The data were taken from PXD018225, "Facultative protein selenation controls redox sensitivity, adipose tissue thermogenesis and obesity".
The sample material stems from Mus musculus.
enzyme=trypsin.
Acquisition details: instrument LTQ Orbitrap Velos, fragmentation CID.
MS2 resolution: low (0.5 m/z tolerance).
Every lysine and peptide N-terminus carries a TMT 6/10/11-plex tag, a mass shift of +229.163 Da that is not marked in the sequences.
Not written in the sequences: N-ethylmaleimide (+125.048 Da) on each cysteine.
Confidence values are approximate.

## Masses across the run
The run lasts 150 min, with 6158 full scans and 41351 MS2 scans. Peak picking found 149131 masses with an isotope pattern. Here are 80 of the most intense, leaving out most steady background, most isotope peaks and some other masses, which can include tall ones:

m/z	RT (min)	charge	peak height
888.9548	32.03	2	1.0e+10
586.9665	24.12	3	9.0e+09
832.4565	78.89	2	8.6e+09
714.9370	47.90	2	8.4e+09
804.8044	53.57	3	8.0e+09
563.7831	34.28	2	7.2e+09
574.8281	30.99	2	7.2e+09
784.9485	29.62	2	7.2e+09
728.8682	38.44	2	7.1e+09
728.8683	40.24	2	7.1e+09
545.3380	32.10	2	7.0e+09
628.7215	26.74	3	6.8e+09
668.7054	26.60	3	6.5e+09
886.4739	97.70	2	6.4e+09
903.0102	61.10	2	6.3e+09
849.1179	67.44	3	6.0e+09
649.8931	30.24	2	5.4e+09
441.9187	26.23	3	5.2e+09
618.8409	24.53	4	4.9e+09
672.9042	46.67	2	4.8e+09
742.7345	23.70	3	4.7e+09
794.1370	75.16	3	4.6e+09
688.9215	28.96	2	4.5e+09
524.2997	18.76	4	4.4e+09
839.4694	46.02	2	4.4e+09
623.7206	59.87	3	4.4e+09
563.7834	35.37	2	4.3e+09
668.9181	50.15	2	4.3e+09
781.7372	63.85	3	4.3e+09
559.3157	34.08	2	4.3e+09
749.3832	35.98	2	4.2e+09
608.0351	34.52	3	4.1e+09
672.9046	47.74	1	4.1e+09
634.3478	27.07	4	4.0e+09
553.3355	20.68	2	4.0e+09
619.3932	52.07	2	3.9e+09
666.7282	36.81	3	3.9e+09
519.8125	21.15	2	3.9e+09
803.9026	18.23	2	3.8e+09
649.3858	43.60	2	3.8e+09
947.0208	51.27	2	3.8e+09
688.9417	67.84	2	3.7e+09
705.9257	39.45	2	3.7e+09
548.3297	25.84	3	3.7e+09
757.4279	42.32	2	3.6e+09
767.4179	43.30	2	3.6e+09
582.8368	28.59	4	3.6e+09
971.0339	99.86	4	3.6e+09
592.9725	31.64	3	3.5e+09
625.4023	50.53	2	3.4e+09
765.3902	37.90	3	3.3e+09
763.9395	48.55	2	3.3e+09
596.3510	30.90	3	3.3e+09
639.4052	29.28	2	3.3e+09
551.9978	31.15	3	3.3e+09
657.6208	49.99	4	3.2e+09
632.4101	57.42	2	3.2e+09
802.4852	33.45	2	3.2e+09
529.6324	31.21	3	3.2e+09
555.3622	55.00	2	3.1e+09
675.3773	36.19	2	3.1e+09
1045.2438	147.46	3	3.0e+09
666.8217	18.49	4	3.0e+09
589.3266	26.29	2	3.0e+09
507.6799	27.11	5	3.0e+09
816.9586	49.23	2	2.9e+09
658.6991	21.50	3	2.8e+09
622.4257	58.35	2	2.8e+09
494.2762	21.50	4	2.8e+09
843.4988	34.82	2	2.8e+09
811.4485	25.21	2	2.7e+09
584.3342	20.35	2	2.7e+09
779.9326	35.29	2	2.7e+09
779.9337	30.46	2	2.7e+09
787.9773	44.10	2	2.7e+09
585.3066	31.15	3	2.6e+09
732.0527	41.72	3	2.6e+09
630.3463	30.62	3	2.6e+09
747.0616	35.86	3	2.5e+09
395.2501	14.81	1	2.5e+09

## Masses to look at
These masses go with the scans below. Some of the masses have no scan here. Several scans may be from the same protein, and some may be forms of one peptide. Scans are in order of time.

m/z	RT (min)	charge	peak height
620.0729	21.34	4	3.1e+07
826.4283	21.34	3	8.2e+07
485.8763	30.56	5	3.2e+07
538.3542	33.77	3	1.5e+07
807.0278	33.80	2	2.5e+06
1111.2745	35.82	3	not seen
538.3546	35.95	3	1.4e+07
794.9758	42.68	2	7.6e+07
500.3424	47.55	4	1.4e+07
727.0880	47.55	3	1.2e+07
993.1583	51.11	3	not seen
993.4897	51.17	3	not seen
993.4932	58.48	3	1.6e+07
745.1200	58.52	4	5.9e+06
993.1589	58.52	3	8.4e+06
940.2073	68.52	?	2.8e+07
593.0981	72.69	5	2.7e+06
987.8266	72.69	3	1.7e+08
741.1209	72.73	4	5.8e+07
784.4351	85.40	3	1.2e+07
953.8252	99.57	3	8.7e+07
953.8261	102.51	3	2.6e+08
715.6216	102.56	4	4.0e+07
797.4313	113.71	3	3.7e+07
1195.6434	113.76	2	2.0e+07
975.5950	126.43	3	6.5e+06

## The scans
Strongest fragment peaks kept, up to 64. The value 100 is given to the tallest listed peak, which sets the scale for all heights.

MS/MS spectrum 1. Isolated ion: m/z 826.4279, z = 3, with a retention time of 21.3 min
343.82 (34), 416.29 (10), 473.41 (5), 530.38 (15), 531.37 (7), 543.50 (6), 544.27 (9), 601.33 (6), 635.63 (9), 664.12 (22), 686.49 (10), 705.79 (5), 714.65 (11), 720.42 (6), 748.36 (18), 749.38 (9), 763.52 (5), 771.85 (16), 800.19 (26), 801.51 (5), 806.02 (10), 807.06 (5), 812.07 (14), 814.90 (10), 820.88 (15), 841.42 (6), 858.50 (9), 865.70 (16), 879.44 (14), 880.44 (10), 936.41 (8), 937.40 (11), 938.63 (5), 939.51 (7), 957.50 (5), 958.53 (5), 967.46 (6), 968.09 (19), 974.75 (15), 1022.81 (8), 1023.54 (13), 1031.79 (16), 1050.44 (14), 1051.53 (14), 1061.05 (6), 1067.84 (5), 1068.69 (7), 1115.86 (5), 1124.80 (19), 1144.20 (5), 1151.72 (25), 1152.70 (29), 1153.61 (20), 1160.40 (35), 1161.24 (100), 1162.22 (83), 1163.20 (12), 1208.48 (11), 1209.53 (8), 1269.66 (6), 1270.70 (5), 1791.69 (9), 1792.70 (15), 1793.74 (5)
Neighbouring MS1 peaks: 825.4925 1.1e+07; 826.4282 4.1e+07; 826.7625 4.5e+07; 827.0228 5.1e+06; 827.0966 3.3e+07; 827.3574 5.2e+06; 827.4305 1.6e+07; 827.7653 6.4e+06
Fragment assignments:
473.41,y2
530.38,y3
686.49,y4
343.82,y4^2
801.51,y5
858.50,y6
957.50,y7
543.50,y9^2
1269.66,y11
635.63,y11^2
664.12,y12^2
714.65,y13^2
771.85,y14^2
800.19,y15^2
865.70,y16^2
967.46,y18^2
1031.79,y19^2
416.29,b2
544.27,b3
601.33,b4
748.36,b5
879.44,b6
936.41,b7
1050.44,b8
1208.48,b10
1791.69,b17
974.75,b18^2
841.42,y6-NH3
1068.69,y9-NH3
720.42,a5
749.38,b5 isotope
880.44,b6 isotope
1209.53,b10 isotope
1270.70,y11 isotope
Top candidate: GEQGFMGNTGPSGAVGDRGPK (99%)
Source protein: Collagen alpha-2(IV) chain (Col4a2, P08122)

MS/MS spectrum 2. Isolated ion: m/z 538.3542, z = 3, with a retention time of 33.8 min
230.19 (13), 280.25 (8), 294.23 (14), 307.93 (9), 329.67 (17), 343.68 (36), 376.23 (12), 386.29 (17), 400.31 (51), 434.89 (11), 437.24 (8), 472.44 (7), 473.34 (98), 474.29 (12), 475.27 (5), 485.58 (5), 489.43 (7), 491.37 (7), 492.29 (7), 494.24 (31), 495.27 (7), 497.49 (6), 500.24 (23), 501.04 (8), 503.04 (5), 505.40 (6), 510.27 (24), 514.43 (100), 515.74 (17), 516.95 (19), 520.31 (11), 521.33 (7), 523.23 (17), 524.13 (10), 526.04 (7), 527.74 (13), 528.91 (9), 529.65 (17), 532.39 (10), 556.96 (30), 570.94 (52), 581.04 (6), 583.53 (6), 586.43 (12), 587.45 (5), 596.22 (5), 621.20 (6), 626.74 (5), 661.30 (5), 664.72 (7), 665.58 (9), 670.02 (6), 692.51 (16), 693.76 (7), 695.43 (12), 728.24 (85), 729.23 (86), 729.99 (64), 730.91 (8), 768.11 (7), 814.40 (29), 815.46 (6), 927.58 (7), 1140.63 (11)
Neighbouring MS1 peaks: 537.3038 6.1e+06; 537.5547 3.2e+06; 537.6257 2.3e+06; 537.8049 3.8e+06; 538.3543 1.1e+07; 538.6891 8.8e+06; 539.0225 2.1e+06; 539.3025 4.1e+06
Fragment assignments:
376.23,y1
473.34,y2
586.43,y3
814.40,y4
927.58,y5
343.68,b2^2
400.31,b3^2
1140.63,b5
570.94,b5^2
532.39,precursor-H2O^3
474.29,y2 isotope
815.46,y4 isotope
Top candidate: KVICIPK (99%)
Source protein: Aldo-keto reductase family 1 member A1 (Akr1a1, Q9JII6)

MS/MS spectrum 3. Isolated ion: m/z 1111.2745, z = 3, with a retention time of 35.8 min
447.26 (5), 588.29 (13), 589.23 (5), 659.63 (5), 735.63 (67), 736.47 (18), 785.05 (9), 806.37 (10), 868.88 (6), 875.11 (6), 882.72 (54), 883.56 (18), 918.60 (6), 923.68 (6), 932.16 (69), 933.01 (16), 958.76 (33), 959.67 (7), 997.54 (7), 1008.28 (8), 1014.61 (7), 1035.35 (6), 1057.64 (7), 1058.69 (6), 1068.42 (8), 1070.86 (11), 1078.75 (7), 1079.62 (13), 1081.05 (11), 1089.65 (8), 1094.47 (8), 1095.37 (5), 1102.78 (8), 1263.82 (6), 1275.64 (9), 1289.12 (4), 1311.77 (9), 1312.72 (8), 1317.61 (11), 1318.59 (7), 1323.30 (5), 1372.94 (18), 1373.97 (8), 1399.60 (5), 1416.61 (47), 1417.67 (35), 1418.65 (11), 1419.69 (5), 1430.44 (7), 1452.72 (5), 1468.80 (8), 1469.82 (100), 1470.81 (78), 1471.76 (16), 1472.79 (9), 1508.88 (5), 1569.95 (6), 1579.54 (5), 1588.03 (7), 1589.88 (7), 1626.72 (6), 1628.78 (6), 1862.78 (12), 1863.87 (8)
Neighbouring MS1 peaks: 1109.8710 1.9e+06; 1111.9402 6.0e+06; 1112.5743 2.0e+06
Fragment assignments:
1275.64,y7
1469.82,y9
735.63,y9^2
785.05,y10^2
958.76,y13^2
1008.28,y14^2
1057.64,y15^2
1263.82,y19^2
588.29,b3
806.37,b5
1317.61,b10
1416.61,b11
1626.72,b13
882.72,b14^2
1862.78,b15
932.16,b15^2
1079.62,b18^2
1399.60,b11-NH3
1070.86,b18-H2O^2 or b18-NH3^2
1372.94,y21^2 or y8
589.23,b3 isotope
1318.59,b10 isotope
1417.67,b11 isotope
1470.81,y9 isotope
1863.87,b15 isotope
Top candidate: ENDMSPSNNVVPIHVPPTTENKPK (99%)
Source protein: Ras-related protein Rab-11A (Rab11a, P62492)

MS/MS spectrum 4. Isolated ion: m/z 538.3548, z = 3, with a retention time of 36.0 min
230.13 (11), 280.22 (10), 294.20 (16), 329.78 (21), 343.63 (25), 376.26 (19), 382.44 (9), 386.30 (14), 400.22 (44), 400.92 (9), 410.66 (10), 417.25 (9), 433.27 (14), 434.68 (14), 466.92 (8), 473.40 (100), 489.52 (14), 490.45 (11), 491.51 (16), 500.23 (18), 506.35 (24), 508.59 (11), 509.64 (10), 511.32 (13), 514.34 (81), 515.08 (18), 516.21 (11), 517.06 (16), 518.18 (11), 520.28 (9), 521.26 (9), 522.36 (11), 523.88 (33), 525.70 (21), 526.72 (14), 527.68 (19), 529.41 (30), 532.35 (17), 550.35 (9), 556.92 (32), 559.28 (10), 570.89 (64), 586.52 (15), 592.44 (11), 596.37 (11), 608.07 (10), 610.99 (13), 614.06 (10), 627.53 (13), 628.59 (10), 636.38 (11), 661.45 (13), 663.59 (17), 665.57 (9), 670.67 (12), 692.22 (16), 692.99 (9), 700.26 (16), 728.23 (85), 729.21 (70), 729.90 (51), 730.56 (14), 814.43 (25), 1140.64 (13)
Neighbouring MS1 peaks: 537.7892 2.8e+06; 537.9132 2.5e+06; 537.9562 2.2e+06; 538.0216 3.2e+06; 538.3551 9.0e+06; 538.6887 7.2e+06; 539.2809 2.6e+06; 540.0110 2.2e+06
The same precursor as scan 2, but 2 min later. Recurring here: that scan's b3^2, b5, b5^2, y1, y2, y3 and y4.
Fragment assignments:
376.26,y1
473.40,y2
586.52,y3
814.43,y4
400.22,b3^2
1140.64,b5
570.89,b5^2
294.20,b1^2 or y3^2
532.35,precursor-H2O^3
Top candidate: KVICIPK (99%)
Source protein: Aldo-keto reductase family 1 member A1 (Akr1a1, Q9JII6)

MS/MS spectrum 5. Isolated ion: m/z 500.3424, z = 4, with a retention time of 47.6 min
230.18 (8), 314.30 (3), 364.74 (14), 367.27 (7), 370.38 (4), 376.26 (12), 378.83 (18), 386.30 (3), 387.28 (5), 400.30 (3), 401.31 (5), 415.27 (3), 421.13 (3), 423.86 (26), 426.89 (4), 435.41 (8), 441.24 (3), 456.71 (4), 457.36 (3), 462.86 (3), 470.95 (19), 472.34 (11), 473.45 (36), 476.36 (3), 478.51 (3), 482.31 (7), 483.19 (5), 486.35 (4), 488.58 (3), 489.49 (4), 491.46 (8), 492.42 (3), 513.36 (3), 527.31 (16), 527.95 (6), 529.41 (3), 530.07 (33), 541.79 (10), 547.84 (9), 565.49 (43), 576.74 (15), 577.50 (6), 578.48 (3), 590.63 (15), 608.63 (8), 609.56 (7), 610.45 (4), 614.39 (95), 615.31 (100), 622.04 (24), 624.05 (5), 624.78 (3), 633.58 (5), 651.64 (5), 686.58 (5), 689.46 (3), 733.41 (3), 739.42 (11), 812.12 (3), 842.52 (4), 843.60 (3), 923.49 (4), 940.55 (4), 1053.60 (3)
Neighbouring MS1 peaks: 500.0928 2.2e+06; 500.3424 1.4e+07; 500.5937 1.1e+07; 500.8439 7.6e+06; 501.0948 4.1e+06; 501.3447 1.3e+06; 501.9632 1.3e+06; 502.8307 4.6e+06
Fragment assignments:
376.26,y1
733.41,y2
423.86,y3^2
473.45,y4^2
530.07,y5^2
565.49,y6^2
622.04,y7^2
686.58,y8^2
386.30,b1
378.83,b4^2
435.41,b5^2
940.55,b6
470.95,b6^2
1053.60,b7
527.31,b7^2
576.74,b8^2
633.58,b9^2
812.12,b10^2
541.79,b10^3
482.31,b2-NH3
739.42,b4-NH3
Top candidate: RLQELALVLKK (99%)
Source protein: Transmembrane protein 120A (Tmem120a, Q8C1E7)

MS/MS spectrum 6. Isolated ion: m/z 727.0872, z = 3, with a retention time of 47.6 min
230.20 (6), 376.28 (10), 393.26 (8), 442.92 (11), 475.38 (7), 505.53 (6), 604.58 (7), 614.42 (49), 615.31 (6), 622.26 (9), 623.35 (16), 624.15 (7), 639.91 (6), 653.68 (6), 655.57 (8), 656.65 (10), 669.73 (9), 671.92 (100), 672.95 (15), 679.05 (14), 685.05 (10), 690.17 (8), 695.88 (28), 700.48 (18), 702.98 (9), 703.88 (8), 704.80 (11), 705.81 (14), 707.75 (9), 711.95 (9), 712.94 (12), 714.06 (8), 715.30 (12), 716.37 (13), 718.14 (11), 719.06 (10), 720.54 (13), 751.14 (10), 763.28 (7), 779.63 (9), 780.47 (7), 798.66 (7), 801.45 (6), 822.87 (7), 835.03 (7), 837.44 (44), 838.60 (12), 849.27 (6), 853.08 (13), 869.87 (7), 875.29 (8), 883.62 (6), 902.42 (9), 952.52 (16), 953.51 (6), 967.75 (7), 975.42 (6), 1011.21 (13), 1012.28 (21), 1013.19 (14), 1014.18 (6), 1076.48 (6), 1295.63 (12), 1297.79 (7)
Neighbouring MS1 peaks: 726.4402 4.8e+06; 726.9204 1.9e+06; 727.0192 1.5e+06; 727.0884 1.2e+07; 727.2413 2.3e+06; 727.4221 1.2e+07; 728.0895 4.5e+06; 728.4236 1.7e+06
Fragment assignments:
376.28,y1
475.38,y2
622.26,y3
837.44,y6
952.52,y7
1295.63,y9
393.26,b3^2
442.92,b4^2
614.42,b6^2
671.92,b7^2
700.48,b8^2
751.14,b9^2
779.63,b10^2
853.08,b11^2
902.42,b12^2
838.60,y6 isotope
953.51,y7 isotope
Top candidate: KVVVCDN(+0.98)GTGFVK (99%)
Source protein: Actin-related protein 2 (Actr2, P61161)

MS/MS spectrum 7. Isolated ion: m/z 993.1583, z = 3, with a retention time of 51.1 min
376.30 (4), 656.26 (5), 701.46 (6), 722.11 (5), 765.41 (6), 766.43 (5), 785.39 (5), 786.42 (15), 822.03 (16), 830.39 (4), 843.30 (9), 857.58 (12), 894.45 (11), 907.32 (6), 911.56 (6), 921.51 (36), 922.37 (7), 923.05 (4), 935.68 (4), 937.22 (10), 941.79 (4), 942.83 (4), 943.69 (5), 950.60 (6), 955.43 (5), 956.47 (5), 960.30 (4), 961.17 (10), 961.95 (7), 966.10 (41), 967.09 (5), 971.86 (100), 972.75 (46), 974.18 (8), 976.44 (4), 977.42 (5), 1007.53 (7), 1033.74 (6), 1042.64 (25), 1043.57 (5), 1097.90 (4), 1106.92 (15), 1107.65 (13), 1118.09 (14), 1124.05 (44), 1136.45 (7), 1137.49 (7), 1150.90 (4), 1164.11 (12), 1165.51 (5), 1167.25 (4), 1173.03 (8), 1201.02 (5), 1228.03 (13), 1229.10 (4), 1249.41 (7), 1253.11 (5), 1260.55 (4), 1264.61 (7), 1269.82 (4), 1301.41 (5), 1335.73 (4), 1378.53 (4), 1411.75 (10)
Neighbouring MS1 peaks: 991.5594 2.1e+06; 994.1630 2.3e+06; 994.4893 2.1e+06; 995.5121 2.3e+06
Fragment assignments:
376.30,y1
765.41,y4
894.45,y5
1007.53,y6
1136.45,y7
1264.61,y8
1335.73,y9
1260.55,y20^2
911.56,b5
722.11,b10^2
786.42,b11^2
822.03,b12^2
857.58,b13^2
921.51,b14^2
1042.64,b16^2
1106.92,b17^2
1164.11,b18^2
1228.03,b19^2
Top candidate: CRPSLPSESMEAAQELENQM(+15.99)K (99%)
Source protein: Transmembrane protein 120A (Tmem120a, Q8C1E7)

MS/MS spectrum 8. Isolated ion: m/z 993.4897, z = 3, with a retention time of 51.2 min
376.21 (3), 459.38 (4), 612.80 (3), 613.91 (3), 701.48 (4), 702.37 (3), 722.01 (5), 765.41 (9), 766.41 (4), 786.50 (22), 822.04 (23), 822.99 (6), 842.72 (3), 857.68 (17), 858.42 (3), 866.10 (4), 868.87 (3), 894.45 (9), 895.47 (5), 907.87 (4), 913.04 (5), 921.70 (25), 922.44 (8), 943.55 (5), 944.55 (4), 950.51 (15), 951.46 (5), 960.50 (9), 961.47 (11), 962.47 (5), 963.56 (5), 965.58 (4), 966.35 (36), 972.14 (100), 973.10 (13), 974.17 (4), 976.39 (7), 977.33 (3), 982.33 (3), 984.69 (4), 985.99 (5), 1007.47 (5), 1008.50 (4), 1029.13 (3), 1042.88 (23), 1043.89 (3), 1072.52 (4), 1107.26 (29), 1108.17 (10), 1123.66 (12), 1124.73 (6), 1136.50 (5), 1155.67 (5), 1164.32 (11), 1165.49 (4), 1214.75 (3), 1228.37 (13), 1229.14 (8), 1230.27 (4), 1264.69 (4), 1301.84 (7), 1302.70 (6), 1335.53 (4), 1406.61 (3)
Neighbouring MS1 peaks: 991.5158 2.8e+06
Fragment assignments:
376.21,y1
765.41,y4
894.45,y5
1007.47,y6
1136.50,y7
1264.69,y8
1335.53,y9
1406.61,y10
722.01,b10^2
786.50,b11^2
822.04,b12^2
857.68,b13^2
921.70,b14^2
1042.88,b16^2
1107.26,b17^2
1164.32,b18^2
1228.37,b19^2
1301.84,b20^2
766.41,y4 isotope
895.47,y5 isotope
Top candidate: CRPSLPSESMEAAQELENQM(+15.99)K isolated at M+1 (90%)
Source protein: Transmembrane protein 120A (Tmem120a, Q8C1E7)

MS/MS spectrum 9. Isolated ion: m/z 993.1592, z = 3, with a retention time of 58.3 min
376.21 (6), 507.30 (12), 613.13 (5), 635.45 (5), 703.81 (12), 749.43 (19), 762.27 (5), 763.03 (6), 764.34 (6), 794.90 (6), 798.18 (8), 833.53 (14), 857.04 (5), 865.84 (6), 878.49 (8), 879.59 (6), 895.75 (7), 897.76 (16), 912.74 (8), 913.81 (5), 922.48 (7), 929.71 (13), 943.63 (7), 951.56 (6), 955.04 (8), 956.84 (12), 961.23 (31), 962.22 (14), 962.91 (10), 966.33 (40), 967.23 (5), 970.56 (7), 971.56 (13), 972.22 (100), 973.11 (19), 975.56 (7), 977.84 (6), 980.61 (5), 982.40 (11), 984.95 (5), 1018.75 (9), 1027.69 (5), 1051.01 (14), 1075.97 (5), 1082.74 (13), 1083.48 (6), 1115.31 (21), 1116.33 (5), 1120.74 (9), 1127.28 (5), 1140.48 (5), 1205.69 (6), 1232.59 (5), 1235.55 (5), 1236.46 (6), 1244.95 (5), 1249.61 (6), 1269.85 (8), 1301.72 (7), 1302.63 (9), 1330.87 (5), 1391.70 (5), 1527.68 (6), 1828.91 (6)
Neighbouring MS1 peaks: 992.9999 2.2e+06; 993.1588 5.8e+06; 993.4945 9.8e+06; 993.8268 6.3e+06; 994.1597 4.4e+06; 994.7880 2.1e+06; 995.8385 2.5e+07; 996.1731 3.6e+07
Fragment assignments:
376.21,y1
507.30,y2
635.45,y3
749.43,y4
878.49,y5
1120.74,y7
929.71,b14^2
1115.31,b17^2
1302.63,y9-NH3
980.61,a6
879.59,y5 isotope
Top candidate: CRPSLPSESM(+15.99)EAAQELENQMK (99%)
Source protein: Transmembrane protein 120A (Tmem120a, Q8C1E7)

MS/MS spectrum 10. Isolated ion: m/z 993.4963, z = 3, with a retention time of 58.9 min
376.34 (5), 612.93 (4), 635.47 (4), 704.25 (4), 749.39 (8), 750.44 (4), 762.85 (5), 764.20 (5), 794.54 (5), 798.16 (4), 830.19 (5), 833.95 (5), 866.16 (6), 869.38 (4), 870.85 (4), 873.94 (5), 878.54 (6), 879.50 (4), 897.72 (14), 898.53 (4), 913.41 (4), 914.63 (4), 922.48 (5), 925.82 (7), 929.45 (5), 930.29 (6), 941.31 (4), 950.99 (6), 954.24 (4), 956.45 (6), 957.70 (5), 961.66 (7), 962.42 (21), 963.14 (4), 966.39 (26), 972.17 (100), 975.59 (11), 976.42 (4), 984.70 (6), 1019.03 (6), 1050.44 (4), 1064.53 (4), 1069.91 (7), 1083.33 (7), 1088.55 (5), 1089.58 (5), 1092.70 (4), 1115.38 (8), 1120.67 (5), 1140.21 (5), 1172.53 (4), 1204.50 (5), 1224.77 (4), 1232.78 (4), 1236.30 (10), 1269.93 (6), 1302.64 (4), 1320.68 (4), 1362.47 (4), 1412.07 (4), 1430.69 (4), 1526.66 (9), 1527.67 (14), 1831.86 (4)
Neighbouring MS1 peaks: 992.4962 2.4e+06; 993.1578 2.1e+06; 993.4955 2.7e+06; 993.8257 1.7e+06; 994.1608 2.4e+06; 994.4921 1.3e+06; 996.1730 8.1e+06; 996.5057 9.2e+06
Fragment assignments:
376.34,y1
635.47,y3
749.39,y4
878.54,y5
1120.67,y7
833.95,y12^2
1224.77,b8
612.93,b8^2
794.54,b11^2
830.19,b12^2
929.45,b14^2
1050.44,b16^2
1115.38,b17^2
1236.30,b19^2
1302.64,y9-NH3
750.44,y4 isotope
879.50,y5 isotope
Top candidate: CRPSLPSESM(+15.99)EAAQELENQMK isolated at M+1 (90%)
Source protein: Transmembrane protein 120A (Tmem120a, Q8C1E7)

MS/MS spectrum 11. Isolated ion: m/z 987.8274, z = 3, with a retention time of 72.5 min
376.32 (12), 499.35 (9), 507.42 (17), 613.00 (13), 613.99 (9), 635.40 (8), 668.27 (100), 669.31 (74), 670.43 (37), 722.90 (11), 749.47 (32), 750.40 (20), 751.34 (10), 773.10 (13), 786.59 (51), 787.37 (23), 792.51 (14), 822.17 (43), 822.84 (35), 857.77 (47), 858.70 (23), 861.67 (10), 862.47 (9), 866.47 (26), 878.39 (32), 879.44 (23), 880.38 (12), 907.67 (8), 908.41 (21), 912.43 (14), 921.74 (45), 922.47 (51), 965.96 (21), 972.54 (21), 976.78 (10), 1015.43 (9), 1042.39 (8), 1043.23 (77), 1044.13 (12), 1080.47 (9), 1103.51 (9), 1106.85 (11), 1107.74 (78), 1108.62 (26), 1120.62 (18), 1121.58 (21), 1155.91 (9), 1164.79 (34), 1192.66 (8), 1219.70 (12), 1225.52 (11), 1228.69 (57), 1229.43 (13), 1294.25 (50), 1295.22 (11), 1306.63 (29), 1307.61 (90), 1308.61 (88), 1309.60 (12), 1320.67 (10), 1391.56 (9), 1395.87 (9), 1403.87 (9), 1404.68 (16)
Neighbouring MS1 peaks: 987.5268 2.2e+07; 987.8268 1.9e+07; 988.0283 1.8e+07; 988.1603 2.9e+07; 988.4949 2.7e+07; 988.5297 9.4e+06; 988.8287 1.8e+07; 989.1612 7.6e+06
Relative to scan 7, this peptide measures about 15.99 Da lighter. Recurring here: that scan's b11^2, b12^2, b13^2, b14^2, b16^2 and y1. Shifted by that mass: that scan's y4 to 749.47, y5 to 878.39, y7 to 1120.62.
Fragment assignments:
376.32,y1
507.42,y2
635.40,y3
749.47,y4
878.39,y5
1120.62,y7
613.00,b8^2
786.59,b11^2
822.17,b12^2
857.77,b13^2
921.74,b14^2
1042.39,b16^2
1103.51,y7-NH3
912.43,b14-H2O^2
750.40,y4 isotope
Top candidate: CRPSLPSESMEAAQELENQMK (99%)
Source protein: Transmembrane protein 120A (Tmem120a, Q8C1E7)

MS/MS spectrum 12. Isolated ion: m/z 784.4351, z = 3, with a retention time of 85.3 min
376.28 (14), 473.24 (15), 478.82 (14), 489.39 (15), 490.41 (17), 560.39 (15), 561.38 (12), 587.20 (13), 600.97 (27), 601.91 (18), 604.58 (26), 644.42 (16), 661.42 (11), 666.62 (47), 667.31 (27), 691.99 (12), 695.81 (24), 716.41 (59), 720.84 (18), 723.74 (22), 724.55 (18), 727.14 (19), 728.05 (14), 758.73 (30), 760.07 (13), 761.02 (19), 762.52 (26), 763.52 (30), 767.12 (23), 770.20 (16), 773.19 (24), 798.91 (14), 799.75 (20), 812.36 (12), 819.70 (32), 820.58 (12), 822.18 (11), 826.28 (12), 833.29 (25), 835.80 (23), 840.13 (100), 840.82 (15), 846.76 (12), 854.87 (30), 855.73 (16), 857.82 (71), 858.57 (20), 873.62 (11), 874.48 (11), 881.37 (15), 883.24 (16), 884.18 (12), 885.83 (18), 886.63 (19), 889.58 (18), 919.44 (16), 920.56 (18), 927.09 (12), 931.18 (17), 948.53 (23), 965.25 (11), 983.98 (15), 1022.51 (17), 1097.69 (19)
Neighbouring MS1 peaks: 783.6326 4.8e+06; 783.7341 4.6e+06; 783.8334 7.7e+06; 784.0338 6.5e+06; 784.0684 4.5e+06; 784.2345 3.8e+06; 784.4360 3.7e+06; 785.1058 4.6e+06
Fragment assignments: no ion series assigned
Top candidate: not identified

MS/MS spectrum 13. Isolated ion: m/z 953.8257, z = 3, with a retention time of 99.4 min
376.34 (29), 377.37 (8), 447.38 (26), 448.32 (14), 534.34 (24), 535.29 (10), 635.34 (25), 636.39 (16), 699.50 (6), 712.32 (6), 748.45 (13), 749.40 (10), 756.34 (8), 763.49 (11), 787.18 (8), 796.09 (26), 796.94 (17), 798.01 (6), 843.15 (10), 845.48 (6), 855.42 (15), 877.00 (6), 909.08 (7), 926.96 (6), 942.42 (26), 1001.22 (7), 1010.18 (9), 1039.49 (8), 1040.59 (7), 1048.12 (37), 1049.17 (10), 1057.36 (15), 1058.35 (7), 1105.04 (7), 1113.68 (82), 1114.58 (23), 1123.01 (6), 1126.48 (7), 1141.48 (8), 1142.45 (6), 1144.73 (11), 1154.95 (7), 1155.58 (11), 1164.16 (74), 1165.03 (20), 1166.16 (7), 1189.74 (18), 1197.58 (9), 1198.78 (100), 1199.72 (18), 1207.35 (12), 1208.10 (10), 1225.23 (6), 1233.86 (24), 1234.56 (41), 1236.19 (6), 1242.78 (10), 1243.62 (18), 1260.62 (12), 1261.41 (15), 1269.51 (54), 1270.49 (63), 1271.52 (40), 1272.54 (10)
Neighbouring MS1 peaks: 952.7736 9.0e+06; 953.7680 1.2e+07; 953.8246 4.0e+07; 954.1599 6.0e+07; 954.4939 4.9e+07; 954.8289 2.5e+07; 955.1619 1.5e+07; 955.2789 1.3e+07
Fragment assignments:
376.34,y1
447.38,y2
534.34,y3
635.34,y4
748.45,y5
796.09,y15^2
1039.49,b6
1269.51,b8
1207.35,b21^2
1242.78,b22^2
Top candidate: FASYCLTEPGSGSDAASLLTSAK (90%)
Source protein: Isobutyryl-CoA dehydrogenase, mitochondrial (Acad8, Q9D7B6)

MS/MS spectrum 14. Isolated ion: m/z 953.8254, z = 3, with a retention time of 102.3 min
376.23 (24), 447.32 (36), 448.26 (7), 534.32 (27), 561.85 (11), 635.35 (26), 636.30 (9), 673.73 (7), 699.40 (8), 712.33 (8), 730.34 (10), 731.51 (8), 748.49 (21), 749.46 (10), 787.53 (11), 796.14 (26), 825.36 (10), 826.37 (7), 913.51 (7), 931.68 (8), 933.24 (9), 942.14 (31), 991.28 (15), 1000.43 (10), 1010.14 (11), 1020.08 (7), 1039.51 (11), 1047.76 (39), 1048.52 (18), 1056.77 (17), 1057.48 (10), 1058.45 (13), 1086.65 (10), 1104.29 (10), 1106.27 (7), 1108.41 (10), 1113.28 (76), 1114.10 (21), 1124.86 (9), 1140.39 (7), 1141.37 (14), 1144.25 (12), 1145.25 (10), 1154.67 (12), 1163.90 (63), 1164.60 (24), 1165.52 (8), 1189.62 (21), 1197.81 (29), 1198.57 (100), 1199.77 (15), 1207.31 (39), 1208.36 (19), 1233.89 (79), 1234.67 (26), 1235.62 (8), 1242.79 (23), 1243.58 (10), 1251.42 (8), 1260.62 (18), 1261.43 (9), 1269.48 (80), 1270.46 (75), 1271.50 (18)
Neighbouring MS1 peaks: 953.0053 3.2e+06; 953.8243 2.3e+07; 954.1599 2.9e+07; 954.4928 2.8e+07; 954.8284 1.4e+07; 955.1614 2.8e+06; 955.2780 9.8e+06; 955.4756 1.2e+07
The same precursor as scan 13, but 3 min later. The peaks in common include scan 13's b21^2, b22^2, y1, y2, y3, y4, y5 and y15^2.
Fragment assignments:
376.23,y1
447.32,y2
534.32,y3
635.35,y4
748.49,y5
796.14,y15^2
448.26,b2
1039.51,b6
1140.39,b7
1269.48,b8
712.33,b10^2
1000.43,b17^2
1056.77,b18^2
1113.28,b19^2
1163.90,b20^2
1207.31,b21^2
1242.79,b22^2
1251.42,b8-H2O
1047.76,b18-H2O^2
636.30,y4 isotope
749.46,y5 isotope
1270.46,b8 isotope
Top candidate: FASYCLTEPGSGSDAASLLTSAK (90%)
Source protein: Isobutyryl-CoA dehydrogenase, mitochondrial (Acad8, Q9D7B6)

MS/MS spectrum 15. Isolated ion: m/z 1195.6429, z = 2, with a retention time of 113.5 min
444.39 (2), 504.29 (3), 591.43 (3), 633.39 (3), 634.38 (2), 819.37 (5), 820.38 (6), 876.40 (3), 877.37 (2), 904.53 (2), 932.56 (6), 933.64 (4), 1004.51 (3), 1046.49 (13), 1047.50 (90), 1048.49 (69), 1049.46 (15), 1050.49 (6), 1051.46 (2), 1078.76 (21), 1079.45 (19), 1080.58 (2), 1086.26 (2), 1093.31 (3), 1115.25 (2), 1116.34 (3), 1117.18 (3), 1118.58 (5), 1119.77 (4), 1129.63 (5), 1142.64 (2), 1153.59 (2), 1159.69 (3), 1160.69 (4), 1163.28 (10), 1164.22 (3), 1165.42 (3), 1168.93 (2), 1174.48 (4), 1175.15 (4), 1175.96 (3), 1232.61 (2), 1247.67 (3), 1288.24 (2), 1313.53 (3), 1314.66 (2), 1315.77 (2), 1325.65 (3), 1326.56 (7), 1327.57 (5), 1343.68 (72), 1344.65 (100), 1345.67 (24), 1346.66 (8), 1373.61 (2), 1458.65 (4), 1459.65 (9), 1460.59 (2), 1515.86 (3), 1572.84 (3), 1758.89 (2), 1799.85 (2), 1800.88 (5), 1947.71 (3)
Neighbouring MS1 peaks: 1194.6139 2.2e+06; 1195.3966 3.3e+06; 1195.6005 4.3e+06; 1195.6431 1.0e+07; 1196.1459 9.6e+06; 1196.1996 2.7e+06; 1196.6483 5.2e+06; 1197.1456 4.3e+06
Fragment assignments:
504.29,y2
633.39,y3
876.40,y5
1046.49,y7
1159.69,y8
1343.68,y10
1458.65,y11
1799.85,y13
591.43,b3
819.37,b4
932.56,b5
1047.50,b6
1344.65,b9
1142.64,y8-NH3
1325.65,y10-H2O
904.53,a5
1373.61,a10
877.37,y5 isotope
933.64,b5 isotope
1048.49,b6 isotope
1345.67,b9 isotope
Top candidate: ITFCIDPSLGLNEEQK (99%)
Source protein: Isobutyryl-CoA dehydrogenase, mitochondrial (Acad8, Q9D7B6)

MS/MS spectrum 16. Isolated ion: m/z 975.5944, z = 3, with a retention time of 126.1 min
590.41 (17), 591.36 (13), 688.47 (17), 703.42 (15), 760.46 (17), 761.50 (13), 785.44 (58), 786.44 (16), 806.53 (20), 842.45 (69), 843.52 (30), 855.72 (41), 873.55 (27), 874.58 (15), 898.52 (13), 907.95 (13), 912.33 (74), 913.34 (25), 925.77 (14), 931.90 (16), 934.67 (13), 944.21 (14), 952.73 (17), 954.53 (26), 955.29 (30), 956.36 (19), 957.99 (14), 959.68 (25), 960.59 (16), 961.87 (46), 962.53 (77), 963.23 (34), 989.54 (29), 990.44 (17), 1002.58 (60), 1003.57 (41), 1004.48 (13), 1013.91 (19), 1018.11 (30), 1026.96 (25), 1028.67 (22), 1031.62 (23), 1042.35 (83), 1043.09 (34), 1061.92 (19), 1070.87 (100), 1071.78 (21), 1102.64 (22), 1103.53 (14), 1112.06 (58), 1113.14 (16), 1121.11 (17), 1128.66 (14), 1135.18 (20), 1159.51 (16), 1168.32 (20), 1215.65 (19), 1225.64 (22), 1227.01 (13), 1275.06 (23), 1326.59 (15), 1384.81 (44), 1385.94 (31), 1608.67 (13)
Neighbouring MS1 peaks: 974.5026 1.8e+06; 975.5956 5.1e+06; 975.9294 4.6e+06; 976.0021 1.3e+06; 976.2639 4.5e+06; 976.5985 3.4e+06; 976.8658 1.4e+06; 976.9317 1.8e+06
Fragment assignments:
591.36,y4
688.47,y5
785.44,y6
842.45,y7
989.54,y8
1102.64,y9
1215.65,y10
962.53,y15^2
1112.06,y18^2
1168.32,y19^2
590.41,b3
703.42,b4
760.46,b5
873.55,b6
1002.58,b7
855.72,b12^2
912.33,b13^2
1042.35,b15^2
1070.87,b16^2
959.68,b14-H2O^2
1275.06,y21^2 or b21^2
786.44,y6 isotope
843.52,y7 isotope
874.58,b6 isotope
990.44,y8 isotope
1003.57,b7 isotope
1103.53,y9 isotope
Top candidate: FVNLGIEPPKGVLLFGPPGTGK (99%)
Source protein: 26S proteasome regulatory subunit 7 (Psmc2, P46471)

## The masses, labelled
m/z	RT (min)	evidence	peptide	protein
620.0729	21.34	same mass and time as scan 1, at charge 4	GEQGFMGNTGPSGAVGDRGPK	Col4a2
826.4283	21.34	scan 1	GEQGFMGNTGPSGAVGDRGPK	Col4a2
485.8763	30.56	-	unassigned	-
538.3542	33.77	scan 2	KVICIPK	Akr1a1
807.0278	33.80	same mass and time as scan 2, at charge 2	KVICIPK	Akr1a1
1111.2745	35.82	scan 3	ENDMSPSNNVVPIHVPPTTENKPK	Rab11a
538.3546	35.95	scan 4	KVICIPK	Akr1a1
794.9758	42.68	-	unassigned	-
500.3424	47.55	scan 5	RLQELALVLKK	Tmem120a
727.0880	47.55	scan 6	KVVVCDN(+0.98)GTGFVK	Actr2
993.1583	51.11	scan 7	CRPSLPSESMEAAQELENQM(+15.99)K	Tmem120a
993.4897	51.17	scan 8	CRPSLPSESMEAAQELENQM(+15.99)K isolated at M+1	Tmem120a
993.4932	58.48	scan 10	CRPSLPSESM(+15.99)EAAQELENQMK isolated at M+1	Tmem120a
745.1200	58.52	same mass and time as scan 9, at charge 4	CRPSLPSESM(+15.99)EAAQELENQMK	Tmem120a
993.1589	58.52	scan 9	CRPSLPSESM(+15.99)EAAQELENQMK	Tmem120a
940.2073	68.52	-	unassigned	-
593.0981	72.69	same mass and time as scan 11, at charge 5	CRPSLPSESMEAAQELENQMK	Tmem120a
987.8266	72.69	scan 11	CRPSLPSESMEAAQELENQMK	Tmem120a
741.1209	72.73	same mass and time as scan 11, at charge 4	CRPSLPSESMEAAQELENQMK	Tmem120a
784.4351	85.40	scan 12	unassigned	-
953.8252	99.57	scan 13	FASYCLTEPGSGSDAASLLTSAK	Acad8
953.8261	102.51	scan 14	FASYCLTEPGSGSDAASLLTSAK	Acad8
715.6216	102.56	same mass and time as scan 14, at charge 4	FASYCLTEPGSGSDAASLLTSAK	Acad8
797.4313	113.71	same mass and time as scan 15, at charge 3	ITFCIDPSLGLNEEQK	Acad8
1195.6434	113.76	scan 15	ITFCIDPSLGLNEEQK	Acad8
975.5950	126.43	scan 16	FVNLGIEPPKGVLLFGPPGTGK	Psmc2

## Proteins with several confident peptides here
- Scans 5, 7, 8, 9, 10 and 11: 2 peptides of Transmembrane protein 120A (Tmem120a, Q8C1E7). These scans cover residues 57-88 of its 343 residues.
- Scans 13, 14 and 15: 2 peptides of Isobutyryl-CoA dehydrogenase, mitochondrial (Acad8, Q9D7B6). These scans cover residues 29-44 and 153-175 of its 413 residues.